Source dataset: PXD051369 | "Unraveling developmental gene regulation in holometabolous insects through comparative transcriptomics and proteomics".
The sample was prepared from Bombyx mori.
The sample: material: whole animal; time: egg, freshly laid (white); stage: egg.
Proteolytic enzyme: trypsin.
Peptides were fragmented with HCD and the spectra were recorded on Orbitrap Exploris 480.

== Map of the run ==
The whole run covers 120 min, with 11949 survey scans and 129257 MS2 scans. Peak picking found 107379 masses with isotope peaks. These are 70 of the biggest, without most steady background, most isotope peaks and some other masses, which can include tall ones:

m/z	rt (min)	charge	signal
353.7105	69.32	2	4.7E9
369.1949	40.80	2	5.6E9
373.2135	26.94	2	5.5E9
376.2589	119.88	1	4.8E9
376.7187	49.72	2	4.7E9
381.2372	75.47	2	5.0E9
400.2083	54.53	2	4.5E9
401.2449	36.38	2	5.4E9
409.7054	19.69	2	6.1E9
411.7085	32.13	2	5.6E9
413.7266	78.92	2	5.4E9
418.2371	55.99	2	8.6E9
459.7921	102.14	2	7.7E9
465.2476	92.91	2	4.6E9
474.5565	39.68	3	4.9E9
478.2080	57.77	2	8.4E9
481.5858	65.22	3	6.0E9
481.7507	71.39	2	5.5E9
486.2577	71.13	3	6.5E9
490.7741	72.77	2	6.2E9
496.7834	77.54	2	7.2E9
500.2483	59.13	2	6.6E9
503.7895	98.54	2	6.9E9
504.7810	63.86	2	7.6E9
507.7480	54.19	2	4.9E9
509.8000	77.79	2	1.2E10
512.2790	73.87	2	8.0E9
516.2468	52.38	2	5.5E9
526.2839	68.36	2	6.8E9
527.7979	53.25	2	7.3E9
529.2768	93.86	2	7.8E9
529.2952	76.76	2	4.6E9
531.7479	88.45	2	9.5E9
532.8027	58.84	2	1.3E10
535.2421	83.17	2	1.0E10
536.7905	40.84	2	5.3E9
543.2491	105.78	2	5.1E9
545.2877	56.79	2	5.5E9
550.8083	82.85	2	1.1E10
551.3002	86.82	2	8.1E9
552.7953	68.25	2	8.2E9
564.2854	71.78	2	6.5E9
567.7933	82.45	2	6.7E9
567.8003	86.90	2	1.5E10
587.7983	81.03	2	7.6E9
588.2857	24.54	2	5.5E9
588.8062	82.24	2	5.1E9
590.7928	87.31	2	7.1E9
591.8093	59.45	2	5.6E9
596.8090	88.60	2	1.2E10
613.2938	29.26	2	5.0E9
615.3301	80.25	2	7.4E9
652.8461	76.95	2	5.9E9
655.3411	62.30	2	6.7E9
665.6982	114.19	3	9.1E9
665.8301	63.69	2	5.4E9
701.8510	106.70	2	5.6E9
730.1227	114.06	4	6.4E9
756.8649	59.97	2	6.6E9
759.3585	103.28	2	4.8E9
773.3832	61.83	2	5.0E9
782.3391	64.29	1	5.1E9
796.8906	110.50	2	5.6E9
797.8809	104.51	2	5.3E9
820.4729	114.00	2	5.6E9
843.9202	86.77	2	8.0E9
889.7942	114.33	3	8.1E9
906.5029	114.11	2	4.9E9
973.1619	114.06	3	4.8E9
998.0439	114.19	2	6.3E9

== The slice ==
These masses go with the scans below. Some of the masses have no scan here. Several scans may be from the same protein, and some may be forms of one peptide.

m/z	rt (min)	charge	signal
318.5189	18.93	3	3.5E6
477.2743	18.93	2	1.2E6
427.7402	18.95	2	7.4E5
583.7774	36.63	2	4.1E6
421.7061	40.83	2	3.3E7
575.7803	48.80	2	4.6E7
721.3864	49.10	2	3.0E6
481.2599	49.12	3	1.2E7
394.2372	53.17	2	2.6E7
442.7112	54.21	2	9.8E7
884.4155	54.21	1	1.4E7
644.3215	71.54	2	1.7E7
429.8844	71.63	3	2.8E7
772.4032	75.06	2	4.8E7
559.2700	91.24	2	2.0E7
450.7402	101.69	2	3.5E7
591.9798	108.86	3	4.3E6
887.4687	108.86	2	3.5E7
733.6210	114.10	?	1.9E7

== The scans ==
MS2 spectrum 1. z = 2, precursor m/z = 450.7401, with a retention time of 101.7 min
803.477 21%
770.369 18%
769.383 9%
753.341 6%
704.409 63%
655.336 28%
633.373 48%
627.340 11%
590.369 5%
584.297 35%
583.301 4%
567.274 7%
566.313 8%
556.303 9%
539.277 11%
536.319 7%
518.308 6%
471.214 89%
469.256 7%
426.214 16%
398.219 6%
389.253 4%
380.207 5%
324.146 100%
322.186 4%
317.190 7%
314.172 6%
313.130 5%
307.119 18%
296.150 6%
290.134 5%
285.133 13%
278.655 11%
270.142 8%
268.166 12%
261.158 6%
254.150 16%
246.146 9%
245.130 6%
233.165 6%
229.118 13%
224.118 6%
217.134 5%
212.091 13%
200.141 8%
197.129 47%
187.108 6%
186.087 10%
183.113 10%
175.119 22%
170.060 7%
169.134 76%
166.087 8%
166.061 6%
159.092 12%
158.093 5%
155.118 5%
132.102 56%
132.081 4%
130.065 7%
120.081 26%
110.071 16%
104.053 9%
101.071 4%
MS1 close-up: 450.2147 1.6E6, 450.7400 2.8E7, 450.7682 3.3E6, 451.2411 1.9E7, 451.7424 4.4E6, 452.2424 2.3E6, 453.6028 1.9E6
Peptide: WHFLANL (medium)
What each peak is: 110.071 [immonium H]; 120.081 [immonium F]; 132.102 [y1]; 159.092 [immonium W]; 229.118 [y2-NH3]; 246.146 [y2]; 296.150 [a2]; 324.146 [b2]; 398.219 [internal-HFL]; 469.256 [internal-HFLA]; 471.214 [b3]; 556.303 [a4]; 584.297 [b4]; 627.340 [a5]; 655.336 [b5]; 769.383 [b6]

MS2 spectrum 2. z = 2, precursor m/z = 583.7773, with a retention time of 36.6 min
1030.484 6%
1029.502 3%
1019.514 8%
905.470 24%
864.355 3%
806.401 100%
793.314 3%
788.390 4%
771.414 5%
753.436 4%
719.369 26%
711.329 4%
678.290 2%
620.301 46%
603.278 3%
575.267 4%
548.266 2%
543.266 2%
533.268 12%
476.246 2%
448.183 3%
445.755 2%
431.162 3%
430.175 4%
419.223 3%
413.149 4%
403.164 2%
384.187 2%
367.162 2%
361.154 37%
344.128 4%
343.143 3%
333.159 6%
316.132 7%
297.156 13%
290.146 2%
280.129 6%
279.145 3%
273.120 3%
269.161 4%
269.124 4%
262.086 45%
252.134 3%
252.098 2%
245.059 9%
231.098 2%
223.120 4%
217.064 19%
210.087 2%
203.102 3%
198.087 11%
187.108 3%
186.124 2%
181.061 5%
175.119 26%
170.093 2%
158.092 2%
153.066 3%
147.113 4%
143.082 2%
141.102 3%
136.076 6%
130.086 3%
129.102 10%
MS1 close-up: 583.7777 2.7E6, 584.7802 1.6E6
Peptide: M[Oxidation]NVSVSGSVDR (high)
What each peak is: 158.092 [y1-NH3]; 175.119 [y1]; 187.108 [internal-VS]; 198.087 [b2-CH4SO]; 245.059 [b2-NH3]; 262.086 [b2]; 273.120 [y2-NH3]; 290.146 [y2]; 297.156 [b3-CH4SO]; 333.159 [a3]; 343.143 [b3-H2O]; 344.128 [b3-NH3]; 361.154 [b3]; 384.187 [b4-CH4SO]; 430.175 [b4-H2O]; 431.162 [b4-NH3]; 448.183 [b4]; 476.246 [y4]; 533.268 [y5]; 575.267 [prec-NH3^2]; 603.278 [y6-NH3]; 620.301 [y6]; 719.369 [y7]; 788.390 [y8-H2O]; 806.401 [y8]; 905.470 [y9]; 1019.514 [y10]

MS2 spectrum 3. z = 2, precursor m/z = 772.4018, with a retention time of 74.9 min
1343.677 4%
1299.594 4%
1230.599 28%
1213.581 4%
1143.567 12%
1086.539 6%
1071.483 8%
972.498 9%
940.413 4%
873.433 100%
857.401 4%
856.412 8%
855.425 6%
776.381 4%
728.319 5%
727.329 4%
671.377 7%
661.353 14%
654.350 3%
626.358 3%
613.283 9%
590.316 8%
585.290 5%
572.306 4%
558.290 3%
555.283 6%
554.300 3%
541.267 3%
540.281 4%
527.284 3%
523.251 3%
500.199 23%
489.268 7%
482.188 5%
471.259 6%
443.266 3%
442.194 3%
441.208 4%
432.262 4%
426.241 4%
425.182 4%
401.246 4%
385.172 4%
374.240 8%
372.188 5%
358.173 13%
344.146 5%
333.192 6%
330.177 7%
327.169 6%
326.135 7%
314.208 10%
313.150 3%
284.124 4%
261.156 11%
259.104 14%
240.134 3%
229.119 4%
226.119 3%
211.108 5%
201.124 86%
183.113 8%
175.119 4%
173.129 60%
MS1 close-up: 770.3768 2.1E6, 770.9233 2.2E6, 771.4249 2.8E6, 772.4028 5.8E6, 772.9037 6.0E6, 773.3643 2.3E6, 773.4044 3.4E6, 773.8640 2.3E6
Peptide: SLISGNVPDATDINK (high)
What each peak is: 173.129 [a2]; 183.113 [b2-H2O]; 201.124 [b2]; 229.119 [internal-DI]; 259.104 [internal-SGN]; 261.156 [y2]; 284.124 [internal-PDA]; 314.208 [b3]; 358.173 [internal-SGNV]; 372.188 [internal-ISGN]; 374.240 [y3]; 385.172 [internal-PDAT]; 471.259 [y4-H2O]; 489.268 [y4]; 500.199 [internal-PDATD]; 554.300 [b6-H2O]; 555.283 [b6-NH3]; 572.306 [b6]; 590.316 [y5]; 613.283 [internal-PDATDI]; 654.350 [b7-NH3]; 661.353 [y6]; 671.377 [b7]; 776.381 [y7]; 855.425 [y8-H2O]; 856.412 [y8-NH3]; 873.433 [y8]; 972.498 [y9]; 1086.539 [y10]; 1143.567 [y11]; 1213.581 [y12-NH3]; 1230.599 [y12]; 1343.677 [y13]

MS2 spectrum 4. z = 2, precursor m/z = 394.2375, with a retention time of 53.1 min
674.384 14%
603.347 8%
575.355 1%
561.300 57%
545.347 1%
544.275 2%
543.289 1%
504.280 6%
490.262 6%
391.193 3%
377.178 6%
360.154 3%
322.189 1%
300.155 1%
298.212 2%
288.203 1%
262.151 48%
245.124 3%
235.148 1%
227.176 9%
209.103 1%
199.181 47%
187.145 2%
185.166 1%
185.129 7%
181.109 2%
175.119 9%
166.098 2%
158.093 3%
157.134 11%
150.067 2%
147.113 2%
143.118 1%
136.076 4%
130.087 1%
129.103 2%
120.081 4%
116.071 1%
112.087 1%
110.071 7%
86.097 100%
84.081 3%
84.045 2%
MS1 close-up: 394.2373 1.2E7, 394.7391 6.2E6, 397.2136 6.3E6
Peptide: LIAIDSR (high)
What each peak is: 86.097 [immonium L/I]; 112.087 [immonium R-NH3]; 157.134 [internal-IA-CO]; 158.093 [y1-NH3]; 175.119 [y1]; 185.129 [internal-IA]; 199.181 [a2]; 227.176 [b2]; 245.124 [y2-NH3]; 262.151 [y2]; 298.212 [b3]; 300.155 [internal-AID]; 360.154 [y3-NH3]; 377.178 [y3]; 490.262 [y4]; 543.289 [y5-H2O]; 544.275 [y5-NH3]; 561.300 [y5]; 674.384 [y6]

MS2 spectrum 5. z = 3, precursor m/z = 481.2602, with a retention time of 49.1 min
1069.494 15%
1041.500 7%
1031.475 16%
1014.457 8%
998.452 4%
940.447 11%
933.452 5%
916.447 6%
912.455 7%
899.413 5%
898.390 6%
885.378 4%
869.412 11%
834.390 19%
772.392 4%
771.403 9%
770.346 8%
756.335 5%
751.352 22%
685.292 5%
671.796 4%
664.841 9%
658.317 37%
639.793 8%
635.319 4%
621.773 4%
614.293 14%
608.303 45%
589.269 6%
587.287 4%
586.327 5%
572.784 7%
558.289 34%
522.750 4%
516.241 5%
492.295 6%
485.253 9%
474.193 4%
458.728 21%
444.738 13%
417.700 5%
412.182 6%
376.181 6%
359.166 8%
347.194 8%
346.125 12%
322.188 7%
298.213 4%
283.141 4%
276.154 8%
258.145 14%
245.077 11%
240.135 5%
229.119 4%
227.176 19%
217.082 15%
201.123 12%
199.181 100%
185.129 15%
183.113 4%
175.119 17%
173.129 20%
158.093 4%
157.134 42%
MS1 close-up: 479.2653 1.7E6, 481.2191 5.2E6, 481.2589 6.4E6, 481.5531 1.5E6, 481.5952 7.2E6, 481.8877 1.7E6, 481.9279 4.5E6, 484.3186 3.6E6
Relative to scan 4, this peptide measures about 654.30 Da heavier. The peaks in common include that scan's b2 and b3. Moved by the same mass: that scan's y2 to 916.447 (y8 here), y3 to 1031.475 (y9 here).
Peptide: LIAIDSRDPNAEK (high)
What each peak is: 199.181 [a2]; 227.176 [b2]; 258.145 [y2-H2O]; 276.154 [y2]; 283.141 [internal-PNA]; 298.213 [b3]; 347.194 [y3]; 359.166 [internal-DSR]; 412.182 [internal-PNAE]; 458.728 [y8^2]; 474.193 [internal-DSRD]; 516.241 [y9^2]; 558.289 [y5]; 572.784 [y10^2]; 608.303 [y11^2]; 664.841 [y12^2]; 916.447 [y8]; 1014.457 [y9-NH3]; 1031.475 [y9]
Apparently also in the isolation window: VTDEVM[Oxidation]HEYFR, charge 3, m/z 481.22; its peaks: 175.119 [y1]; 201.123 [b2]; 322.188 [y2]; 485.253 [y3]; 614.293 [y4]; 751.352 [y5]; 898.390 [y6]

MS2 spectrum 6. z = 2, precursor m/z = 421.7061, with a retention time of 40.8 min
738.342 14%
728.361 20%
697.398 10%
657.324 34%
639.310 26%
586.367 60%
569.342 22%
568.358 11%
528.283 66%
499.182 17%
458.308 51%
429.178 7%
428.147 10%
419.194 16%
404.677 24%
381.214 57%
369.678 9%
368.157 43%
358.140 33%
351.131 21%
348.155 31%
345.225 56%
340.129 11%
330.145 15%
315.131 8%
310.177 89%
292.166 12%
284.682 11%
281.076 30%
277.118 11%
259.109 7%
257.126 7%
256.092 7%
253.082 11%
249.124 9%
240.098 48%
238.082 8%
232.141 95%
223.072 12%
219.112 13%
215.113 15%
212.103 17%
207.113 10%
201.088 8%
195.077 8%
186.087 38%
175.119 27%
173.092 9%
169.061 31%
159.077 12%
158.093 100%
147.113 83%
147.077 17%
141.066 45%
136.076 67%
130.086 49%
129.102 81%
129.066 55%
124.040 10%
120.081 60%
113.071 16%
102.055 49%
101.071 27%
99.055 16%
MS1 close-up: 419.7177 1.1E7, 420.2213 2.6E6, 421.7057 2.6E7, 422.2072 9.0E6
Peptide: NAEFAYK (high)
What each peak is: 102.055 [immonium E]; 120.081 [immonium F]; 129.102 [y1-H2O]; 130.086 [y1-NH3]; 136.076 [immonium Y]; 147.113 [y1]; 158.093 [a2]; 169.061 [b2-NH3]; 186.087 [b2]; 292.166 [y2-H2O]; 310.177 [y2]; 315.131 [b3]; 330.145 [internal-AEF-H2O]; 348.155 [internal-AEF]; 381.214 [y3]; 419.194 [internal-AEFA]; 528.283 [y4]; 639.310 [y5-H2O]; 657.324 [y5]; 728.361 [y6]

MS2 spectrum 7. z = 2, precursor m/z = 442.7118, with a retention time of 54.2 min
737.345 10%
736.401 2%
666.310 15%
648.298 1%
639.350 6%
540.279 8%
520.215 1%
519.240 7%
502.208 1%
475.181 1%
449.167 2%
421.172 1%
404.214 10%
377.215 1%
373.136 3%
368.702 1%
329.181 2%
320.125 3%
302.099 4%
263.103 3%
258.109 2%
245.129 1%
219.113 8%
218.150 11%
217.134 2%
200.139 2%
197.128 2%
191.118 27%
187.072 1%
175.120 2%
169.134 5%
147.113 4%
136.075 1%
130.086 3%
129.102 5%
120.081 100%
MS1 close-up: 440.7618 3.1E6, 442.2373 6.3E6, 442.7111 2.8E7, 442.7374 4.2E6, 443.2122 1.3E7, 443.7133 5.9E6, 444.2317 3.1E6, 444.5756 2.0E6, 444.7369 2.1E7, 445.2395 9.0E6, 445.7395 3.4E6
Peptide: FAFDGEAK (high)
What each peak is: 120.081 [immonium F]; 129.102 [y1-H2O]; 130.086 [y1-NH3]; 147.113 [y1]; 187.072 [internal-GE]; 191.118 [a2]; 200.139 [y2-H2O]; 218.150 [y2]; 219.113 [b2]; 258.109 [internal-GEA]; 263.103 [internal-FD]; 302.099 [internal-DGE]; 320.125 [internal-FDG]; 329.181 [y3-H2O]; 373.136 [internal-DGEA]; 404.214 [y4]; 449.167 [internal-FDGE]; 519.240 [y5]; 520.215 [b5-H2O]; 648.298 [y6-H2O]; 666.310 [y6]; 737.345 [y7]

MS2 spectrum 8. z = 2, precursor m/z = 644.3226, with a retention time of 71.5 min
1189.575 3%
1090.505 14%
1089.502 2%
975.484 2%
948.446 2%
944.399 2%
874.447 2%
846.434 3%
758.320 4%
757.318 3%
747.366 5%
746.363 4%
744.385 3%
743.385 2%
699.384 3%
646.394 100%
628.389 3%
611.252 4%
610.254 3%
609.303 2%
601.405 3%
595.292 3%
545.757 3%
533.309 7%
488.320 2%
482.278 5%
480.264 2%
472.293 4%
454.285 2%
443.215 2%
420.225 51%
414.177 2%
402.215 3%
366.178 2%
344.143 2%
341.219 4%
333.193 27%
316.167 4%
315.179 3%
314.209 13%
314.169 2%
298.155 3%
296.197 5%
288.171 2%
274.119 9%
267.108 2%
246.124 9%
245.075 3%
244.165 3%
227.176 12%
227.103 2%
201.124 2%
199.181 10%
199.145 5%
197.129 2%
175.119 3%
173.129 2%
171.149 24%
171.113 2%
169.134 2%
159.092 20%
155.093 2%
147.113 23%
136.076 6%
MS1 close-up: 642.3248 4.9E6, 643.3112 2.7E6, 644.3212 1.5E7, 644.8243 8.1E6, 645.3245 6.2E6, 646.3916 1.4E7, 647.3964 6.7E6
Peptide: VVDEVHEFWK (high)
What each peak is: 147.113 [y1]; 159.092 [immonium W]; 171.149 [a2]; 199.145 [b2]; 314.169 [b3]; 316.167 [y2-NH3]; 333.193 [y2]; 344.143 [internal-VDE]; 366.178 [internal-EVH]; 414.177 [internal-HEF]; 443.215 [b4]; 480.264 [y3]; 609.303 [y4]; 746.363 [y5]; 1089.502 [y8]

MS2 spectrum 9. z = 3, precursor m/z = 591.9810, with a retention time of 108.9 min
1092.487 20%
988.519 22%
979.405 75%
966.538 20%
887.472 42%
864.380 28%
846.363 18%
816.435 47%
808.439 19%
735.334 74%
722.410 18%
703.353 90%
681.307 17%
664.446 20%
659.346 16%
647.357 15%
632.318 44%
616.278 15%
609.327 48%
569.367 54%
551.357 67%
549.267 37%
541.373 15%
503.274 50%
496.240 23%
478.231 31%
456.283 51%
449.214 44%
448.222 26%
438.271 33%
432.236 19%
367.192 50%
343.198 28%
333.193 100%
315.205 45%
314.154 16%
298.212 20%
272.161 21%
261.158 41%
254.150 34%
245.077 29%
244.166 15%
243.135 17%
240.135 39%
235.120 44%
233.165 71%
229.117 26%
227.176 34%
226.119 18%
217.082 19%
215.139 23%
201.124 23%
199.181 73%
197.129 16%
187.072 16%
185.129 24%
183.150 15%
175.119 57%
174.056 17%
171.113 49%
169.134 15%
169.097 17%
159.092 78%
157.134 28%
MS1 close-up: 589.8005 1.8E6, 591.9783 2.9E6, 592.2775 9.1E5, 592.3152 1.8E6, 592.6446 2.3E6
Peptide: ILGTLALIDEGETDWK (fairly high); alternatively ILGTALLIDEGETDWK (very low)
What each peak is, taking the likeliest candidate: 159.092 [immonium W]; 199.181 [a2]; 227.176 [b2]; 254.150 [internal-LGT-H2O]; 272.161 [internal-LGT]; 298.212 [internal-LAL]; 333.193 [y2]; 343.198 [internal-GTLA]; 448.222 [y3]; 541.373 [a6]; 549.267 [y4]; 551.357 [b6-H2O]; 569.367 [b6]; 664.446 [b7-H2O]; 735.334 [y6]; 846.363 [y7-H2O]; 864.380 [y7]; 887.472 [prec^2]; 979.405 [y8]; 1092.487 [y9]

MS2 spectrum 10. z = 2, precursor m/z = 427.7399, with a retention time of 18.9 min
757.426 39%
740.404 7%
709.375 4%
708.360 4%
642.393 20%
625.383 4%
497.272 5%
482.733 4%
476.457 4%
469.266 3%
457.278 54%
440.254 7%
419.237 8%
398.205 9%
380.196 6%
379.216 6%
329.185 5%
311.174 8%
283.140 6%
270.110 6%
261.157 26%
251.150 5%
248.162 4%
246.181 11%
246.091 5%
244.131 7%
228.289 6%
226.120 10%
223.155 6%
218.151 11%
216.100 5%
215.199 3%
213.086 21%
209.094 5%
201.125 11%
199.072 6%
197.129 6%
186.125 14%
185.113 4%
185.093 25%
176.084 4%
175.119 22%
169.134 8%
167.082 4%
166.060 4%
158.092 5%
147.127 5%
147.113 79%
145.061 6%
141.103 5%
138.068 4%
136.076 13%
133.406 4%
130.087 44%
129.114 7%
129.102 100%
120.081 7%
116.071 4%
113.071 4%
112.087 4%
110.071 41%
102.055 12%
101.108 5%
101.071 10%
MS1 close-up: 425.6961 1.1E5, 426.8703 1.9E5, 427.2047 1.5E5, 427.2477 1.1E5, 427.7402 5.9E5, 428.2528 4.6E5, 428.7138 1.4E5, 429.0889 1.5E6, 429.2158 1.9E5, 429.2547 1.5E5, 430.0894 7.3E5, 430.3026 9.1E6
Peptide: PDGKPVNK (high)
What each peak is: 101.108 [immonium K]; 129.102 [y1-H2O]; 130.087 [y1-NH3]; 147.113 [y1]; 169.134 [internal-PV-CO]; 185.093 [a2]; 186.125 [internal-GK]; 197.129 [internal-PV]; 213.086 [b2]; 244.131 [y2-NH3]; 261.157 [y2]; 270.110 [b3]; 311.174 [internal-PVN]; 379.216 [y7^2]; 380.196 [b4-H2O]; 398.205 [b4]; 440.254 [y4-NH3]; 457.278 [y4]; 642.393 [y6]; 708.360 [b7]; 740.404 [y7-NH3]; 757.426 [y7]

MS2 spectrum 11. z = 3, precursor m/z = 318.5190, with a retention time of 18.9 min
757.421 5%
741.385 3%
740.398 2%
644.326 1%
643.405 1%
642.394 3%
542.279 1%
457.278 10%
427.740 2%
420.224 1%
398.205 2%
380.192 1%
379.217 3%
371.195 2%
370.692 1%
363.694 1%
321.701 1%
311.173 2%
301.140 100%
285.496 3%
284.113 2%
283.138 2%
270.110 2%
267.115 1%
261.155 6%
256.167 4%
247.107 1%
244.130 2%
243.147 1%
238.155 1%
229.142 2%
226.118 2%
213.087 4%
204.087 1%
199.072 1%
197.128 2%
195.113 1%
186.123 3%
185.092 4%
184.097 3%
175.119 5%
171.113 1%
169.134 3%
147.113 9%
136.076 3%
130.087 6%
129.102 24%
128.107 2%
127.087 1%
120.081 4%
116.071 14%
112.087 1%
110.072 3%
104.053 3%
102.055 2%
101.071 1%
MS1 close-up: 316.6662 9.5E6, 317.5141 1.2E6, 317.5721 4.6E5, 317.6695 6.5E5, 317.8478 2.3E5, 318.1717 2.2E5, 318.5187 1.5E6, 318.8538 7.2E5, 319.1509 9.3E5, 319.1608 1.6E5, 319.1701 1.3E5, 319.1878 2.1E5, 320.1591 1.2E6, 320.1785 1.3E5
Against scan 10, the neutral mass is about 99.07 Da heavier. The two peak together, so the shorter may have broken off the longer in the ion source. Recurring here: that scan's y1, y2, y4, y6, y7 and y7^2.
Peptide: VPDGKPVNK (high)
What each peak is: 129.102 [y1-H2O]; 130.087 [y1-NH3]; 147.113 [y1]; 169.134 [a2]; 197.128 [b2]; 229.142 [y4^2]; 243.147 [y2-H2O]; 244.130 [y2-NH3]; 261.155 [y2]; 270.110 [internal-PDG]; 285.496 [y8^3]; 311.173 [internal-PVN]; 321.701 [y6^2]; 379.217 [y7^2]; 398.205 [internal-PDGK]; 427.740 [y8^2]; 457.278 [y4]; 642.394 [y6]; 740.398 [y7-NH3]; 757.421 [y7]

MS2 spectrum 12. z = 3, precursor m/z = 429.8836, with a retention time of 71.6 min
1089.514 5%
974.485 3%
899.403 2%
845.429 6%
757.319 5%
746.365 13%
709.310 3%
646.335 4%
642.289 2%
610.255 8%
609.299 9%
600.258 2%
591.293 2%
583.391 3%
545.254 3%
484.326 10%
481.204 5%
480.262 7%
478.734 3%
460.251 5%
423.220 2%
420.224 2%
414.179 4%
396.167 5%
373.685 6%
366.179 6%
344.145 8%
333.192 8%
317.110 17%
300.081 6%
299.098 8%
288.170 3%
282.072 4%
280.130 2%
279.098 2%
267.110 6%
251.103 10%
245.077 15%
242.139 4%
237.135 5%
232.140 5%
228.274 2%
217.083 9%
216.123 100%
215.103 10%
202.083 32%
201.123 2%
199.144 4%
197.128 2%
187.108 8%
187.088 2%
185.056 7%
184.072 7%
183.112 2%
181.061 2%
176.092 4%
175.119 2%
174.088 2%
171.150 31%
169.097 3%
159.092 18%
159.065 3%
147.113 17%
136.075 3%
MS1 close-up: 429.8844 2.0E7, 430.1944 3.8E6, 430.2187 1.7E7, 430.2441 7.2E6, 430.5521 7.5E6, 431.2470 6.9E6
The same neutral mass as scan 8, at another charge and at about the same time. Recurring here: scan 8's b2, y1, y2, y3, y4, y5 and y8.
Peptide: VVDEVHEFWK (high)
What each peak is: 147.113 [y1]; 159.092 [immonium W]; 171.150 [a2]; 199.144 [b2]; 333.192 [y2]; 344.145 [internal-VDE]; 366.179 [internal-EVH]; 373.685 [y5^2]; 396.167 [internal-HEF-H2O]; 414.179 [internal-HEF]; 423.220 [y6^2]; 478.734 [y7-H2O^2]; 480.262 [y3]; 481.204 [internal-DEVH]; 545.254 [y8^2]; 591.293 [y4-H2O]; 600.258 [internal-HEFW]; 609.299 [y4]; 746.365 [y5]; 845.429 [y6]; 974.485 [y7]; 1089.514 [y8]

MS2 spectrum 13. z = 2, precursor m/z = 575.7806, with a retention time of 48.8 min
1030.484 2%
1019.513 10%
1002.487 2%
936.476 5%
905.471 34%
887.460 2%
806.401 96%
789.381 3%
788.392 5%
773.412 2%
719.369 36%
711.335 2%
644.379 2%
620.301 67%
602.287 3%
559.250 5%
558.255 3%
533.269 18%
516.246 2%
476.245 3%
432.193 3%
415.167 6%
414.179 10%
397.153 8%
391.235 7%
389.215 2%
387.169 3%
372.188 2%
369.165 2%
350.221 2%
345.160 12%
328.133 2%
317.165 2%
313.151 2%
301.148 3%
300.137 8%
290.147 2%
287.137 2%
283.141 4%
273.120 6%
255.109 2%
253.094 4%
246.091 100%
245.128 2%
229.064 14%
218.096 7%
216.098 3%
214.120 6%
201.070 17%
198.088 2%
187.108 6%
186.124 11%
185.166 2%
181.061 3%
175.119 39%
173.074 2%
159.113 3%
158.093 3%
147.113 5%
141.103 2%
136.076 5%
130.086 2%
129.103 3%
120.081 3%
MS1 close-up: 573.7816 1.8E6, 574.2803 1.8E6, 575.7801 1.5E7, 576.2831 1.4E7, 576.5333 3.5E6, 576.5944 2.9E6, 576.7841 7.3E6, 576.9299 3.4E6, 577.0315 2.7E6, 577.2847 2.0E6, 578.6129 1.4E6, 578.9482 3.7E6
Compared with scan 2, this peptide measures about 15.99 Da lighter. Shared peaks include scan 2's y2, y4, y5, y6, y7, y8, y9 and y10. Shifted by that mass: that scan's b2 to 246.091, b3 to 345.160, b4 to 432.193.
Peptide: MNVSVSGSVDR (high)
What each peak is: 158.093 [y1-NH3]; 159.113 [internal-VS-CO]; 175.119 [y1]; 186.124 [internal-NV-CO]; 187.108 [internal-VS]; 214.120 [internal-NV]; 218.096 [a2]; 229.064 [b2-NH3]; 246.091 [b2]; 273.120 [y2-NH3]; 290.147 [y2]; 317.165 [a3]; 328.133 [b3-NH3]; 345.160 [b3]; 372.188 [y3-NH3]; 389.215 [y3]; 414.179 [b4-H2O]; 415.167 [b4-NH3]; 432.193 [b4]; 476.245 [y4]; 516.246 [y5-NH3]; 533.269 [y5]; 602.287 [y6-H2O]; 620.301 [y6]; 719.369 [y7]; 788.392 [y8-H2O]; 789.381 [y8-NH3]; 806.401 [y8]; 887.460 [y9-H2O]; 905.471 [y9]; 1002.487 [y10-NH3]; 1019.513 [y10]

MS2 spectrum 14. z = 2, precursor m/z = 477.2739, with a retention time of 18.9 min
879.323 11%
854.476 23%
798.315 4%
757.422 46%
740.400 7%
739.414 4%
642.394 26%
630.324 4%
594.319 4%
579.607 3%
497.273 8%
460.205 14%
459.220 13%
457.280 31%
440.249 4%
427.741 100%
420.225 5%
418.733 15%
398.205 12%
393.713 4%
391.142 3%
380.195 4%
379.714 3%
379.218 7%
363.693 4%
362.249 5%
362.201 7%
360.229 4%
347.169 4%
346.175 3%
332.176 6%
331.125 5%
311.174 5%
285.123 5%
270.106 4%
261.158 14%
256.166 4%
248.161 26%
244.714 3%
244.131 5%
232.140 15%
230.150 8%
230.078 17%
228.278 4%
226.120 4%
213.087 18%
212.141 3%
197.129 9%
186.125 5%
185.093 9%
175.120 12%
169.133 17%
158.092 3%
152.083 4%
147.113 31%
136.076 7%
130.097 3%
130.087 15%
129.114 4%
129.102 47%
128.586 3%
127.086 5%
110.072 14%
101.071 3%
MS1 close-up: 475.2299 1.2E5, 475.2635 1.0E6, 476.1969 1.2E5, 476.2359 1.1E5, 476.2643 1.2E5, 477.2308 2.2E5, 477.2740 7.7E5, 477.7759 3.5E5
The same neutral mass as scan 11, at another charge and at about the same time. Recurring here: scan 11's b2, y1, y2, y4, y6, y7, y7^2 and y8^2.
Peptide: VPDGKPVNK (high)
What each peak is: 129.102 [y1-H2O]; 130.087 [y1-NH3]; 147.113 [y1]; 169.133 [a2]; 185.093 [internal-PD-CO]; 186.125 [internal-GK]; 197.129 [b2]; 213.087 [internal-PD]; 244.131 [y2-NH3]; 261.158 [y2]; 270.106 [internal-PDG]; 311.174 [internal-PVN]; 360.229 [y3]; 379.218 [y7^2]; 398.205 [internal-PDGK]; 418.733 [y8-H2O^2]; 427.741 [y8^2]; 440.249 [y4-NH3]; 457.280 [y4]; 497.273 [b5]; 642.394 [y6]; 739.414 [y7-H2O]; 740.400 [y7-NH3]; 757.422 [y7]; 854.476 [y8]

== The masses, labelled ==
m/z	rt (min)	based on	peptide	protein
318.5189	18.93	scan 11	VPDGKPVNK	Inorganic pyrophosphatase (A0A8R2AGM7)
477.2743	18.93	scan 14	VPDGKPVNK	Inorganic pyrophosphatase (A0A8R2AGM7)
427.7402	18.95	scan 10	PDGKPVNK	Inorganic pyrophosphatase (A0A8R2AGM7)
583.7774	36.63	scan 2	M[Oxidation]NVSVSGSVDR	Inorganic pyrophosphatase (A0A8R2AGM7)
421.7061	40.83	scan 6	NAEFAYK	Inorganic pyrophosphatase (A0A8R2AGM7)
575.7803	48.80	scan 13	MNVSVSGSVDR	Inorganic pyrophosphatase (A0A8R2AGM7)
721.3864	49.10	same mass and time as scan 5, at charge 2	LIAIDSRDPNAEK	Inorganic pyrophosphatase (A0A8R2AGM7)
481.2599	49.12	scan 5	LIAIDSRDPNAEK	Inorganic pyrophosphatase (A0A8R2AGM7)
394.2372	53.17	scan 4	LIAIDSR	Inorganic pyrophosphatase (A0A8R2AGM7)
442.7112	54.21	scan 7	FAFDGEAK	Inorganic pyrophosphatase (A0A8R2AGM7)
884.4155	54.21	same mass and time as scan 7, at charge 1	FAFDGEAK	Inorganic pyrophosphatase (A0A8R2AGM7)
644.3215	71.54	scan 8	VVDEVHEFWK	Inorganic pyrophosphatase (A0A8R2AGM7)
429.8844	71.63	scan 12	VVDEVHEFWK	Inorganic pyrophosphatase (A0A8R2AGM7)
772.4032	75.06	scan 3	SLISGNVPDATDINK	Inorganic pyrophosphatase (A0A8R2AGM7)
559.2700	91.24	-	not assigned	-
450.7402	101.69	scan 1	WHFLANL (uncertain)	Inorganic pyrophosphatase (A0A8R2AGM7), if the peptide is right
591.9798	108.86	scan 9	ILGTLALIDEGETDWK	Inorganic pyrophosphatase (A0A8R2AGM7)
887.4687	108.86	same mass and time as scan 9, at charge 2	ILGTLALIDEGETDWK	Inorganic pyrophosphatase (A0A8R2AGM7)
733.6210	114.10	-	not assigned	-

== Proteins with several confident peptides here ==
- Scans 2, 3, 4, 5, 6, 7, 8, 9, 10, 11, 12, 13 and 14: 10 peptides of Inorganic pyrophosphatase (A0A8R2AGM7). These scans cover residues 185-213 and 240-299 of its 334 residues. Scan 1 may belong here too.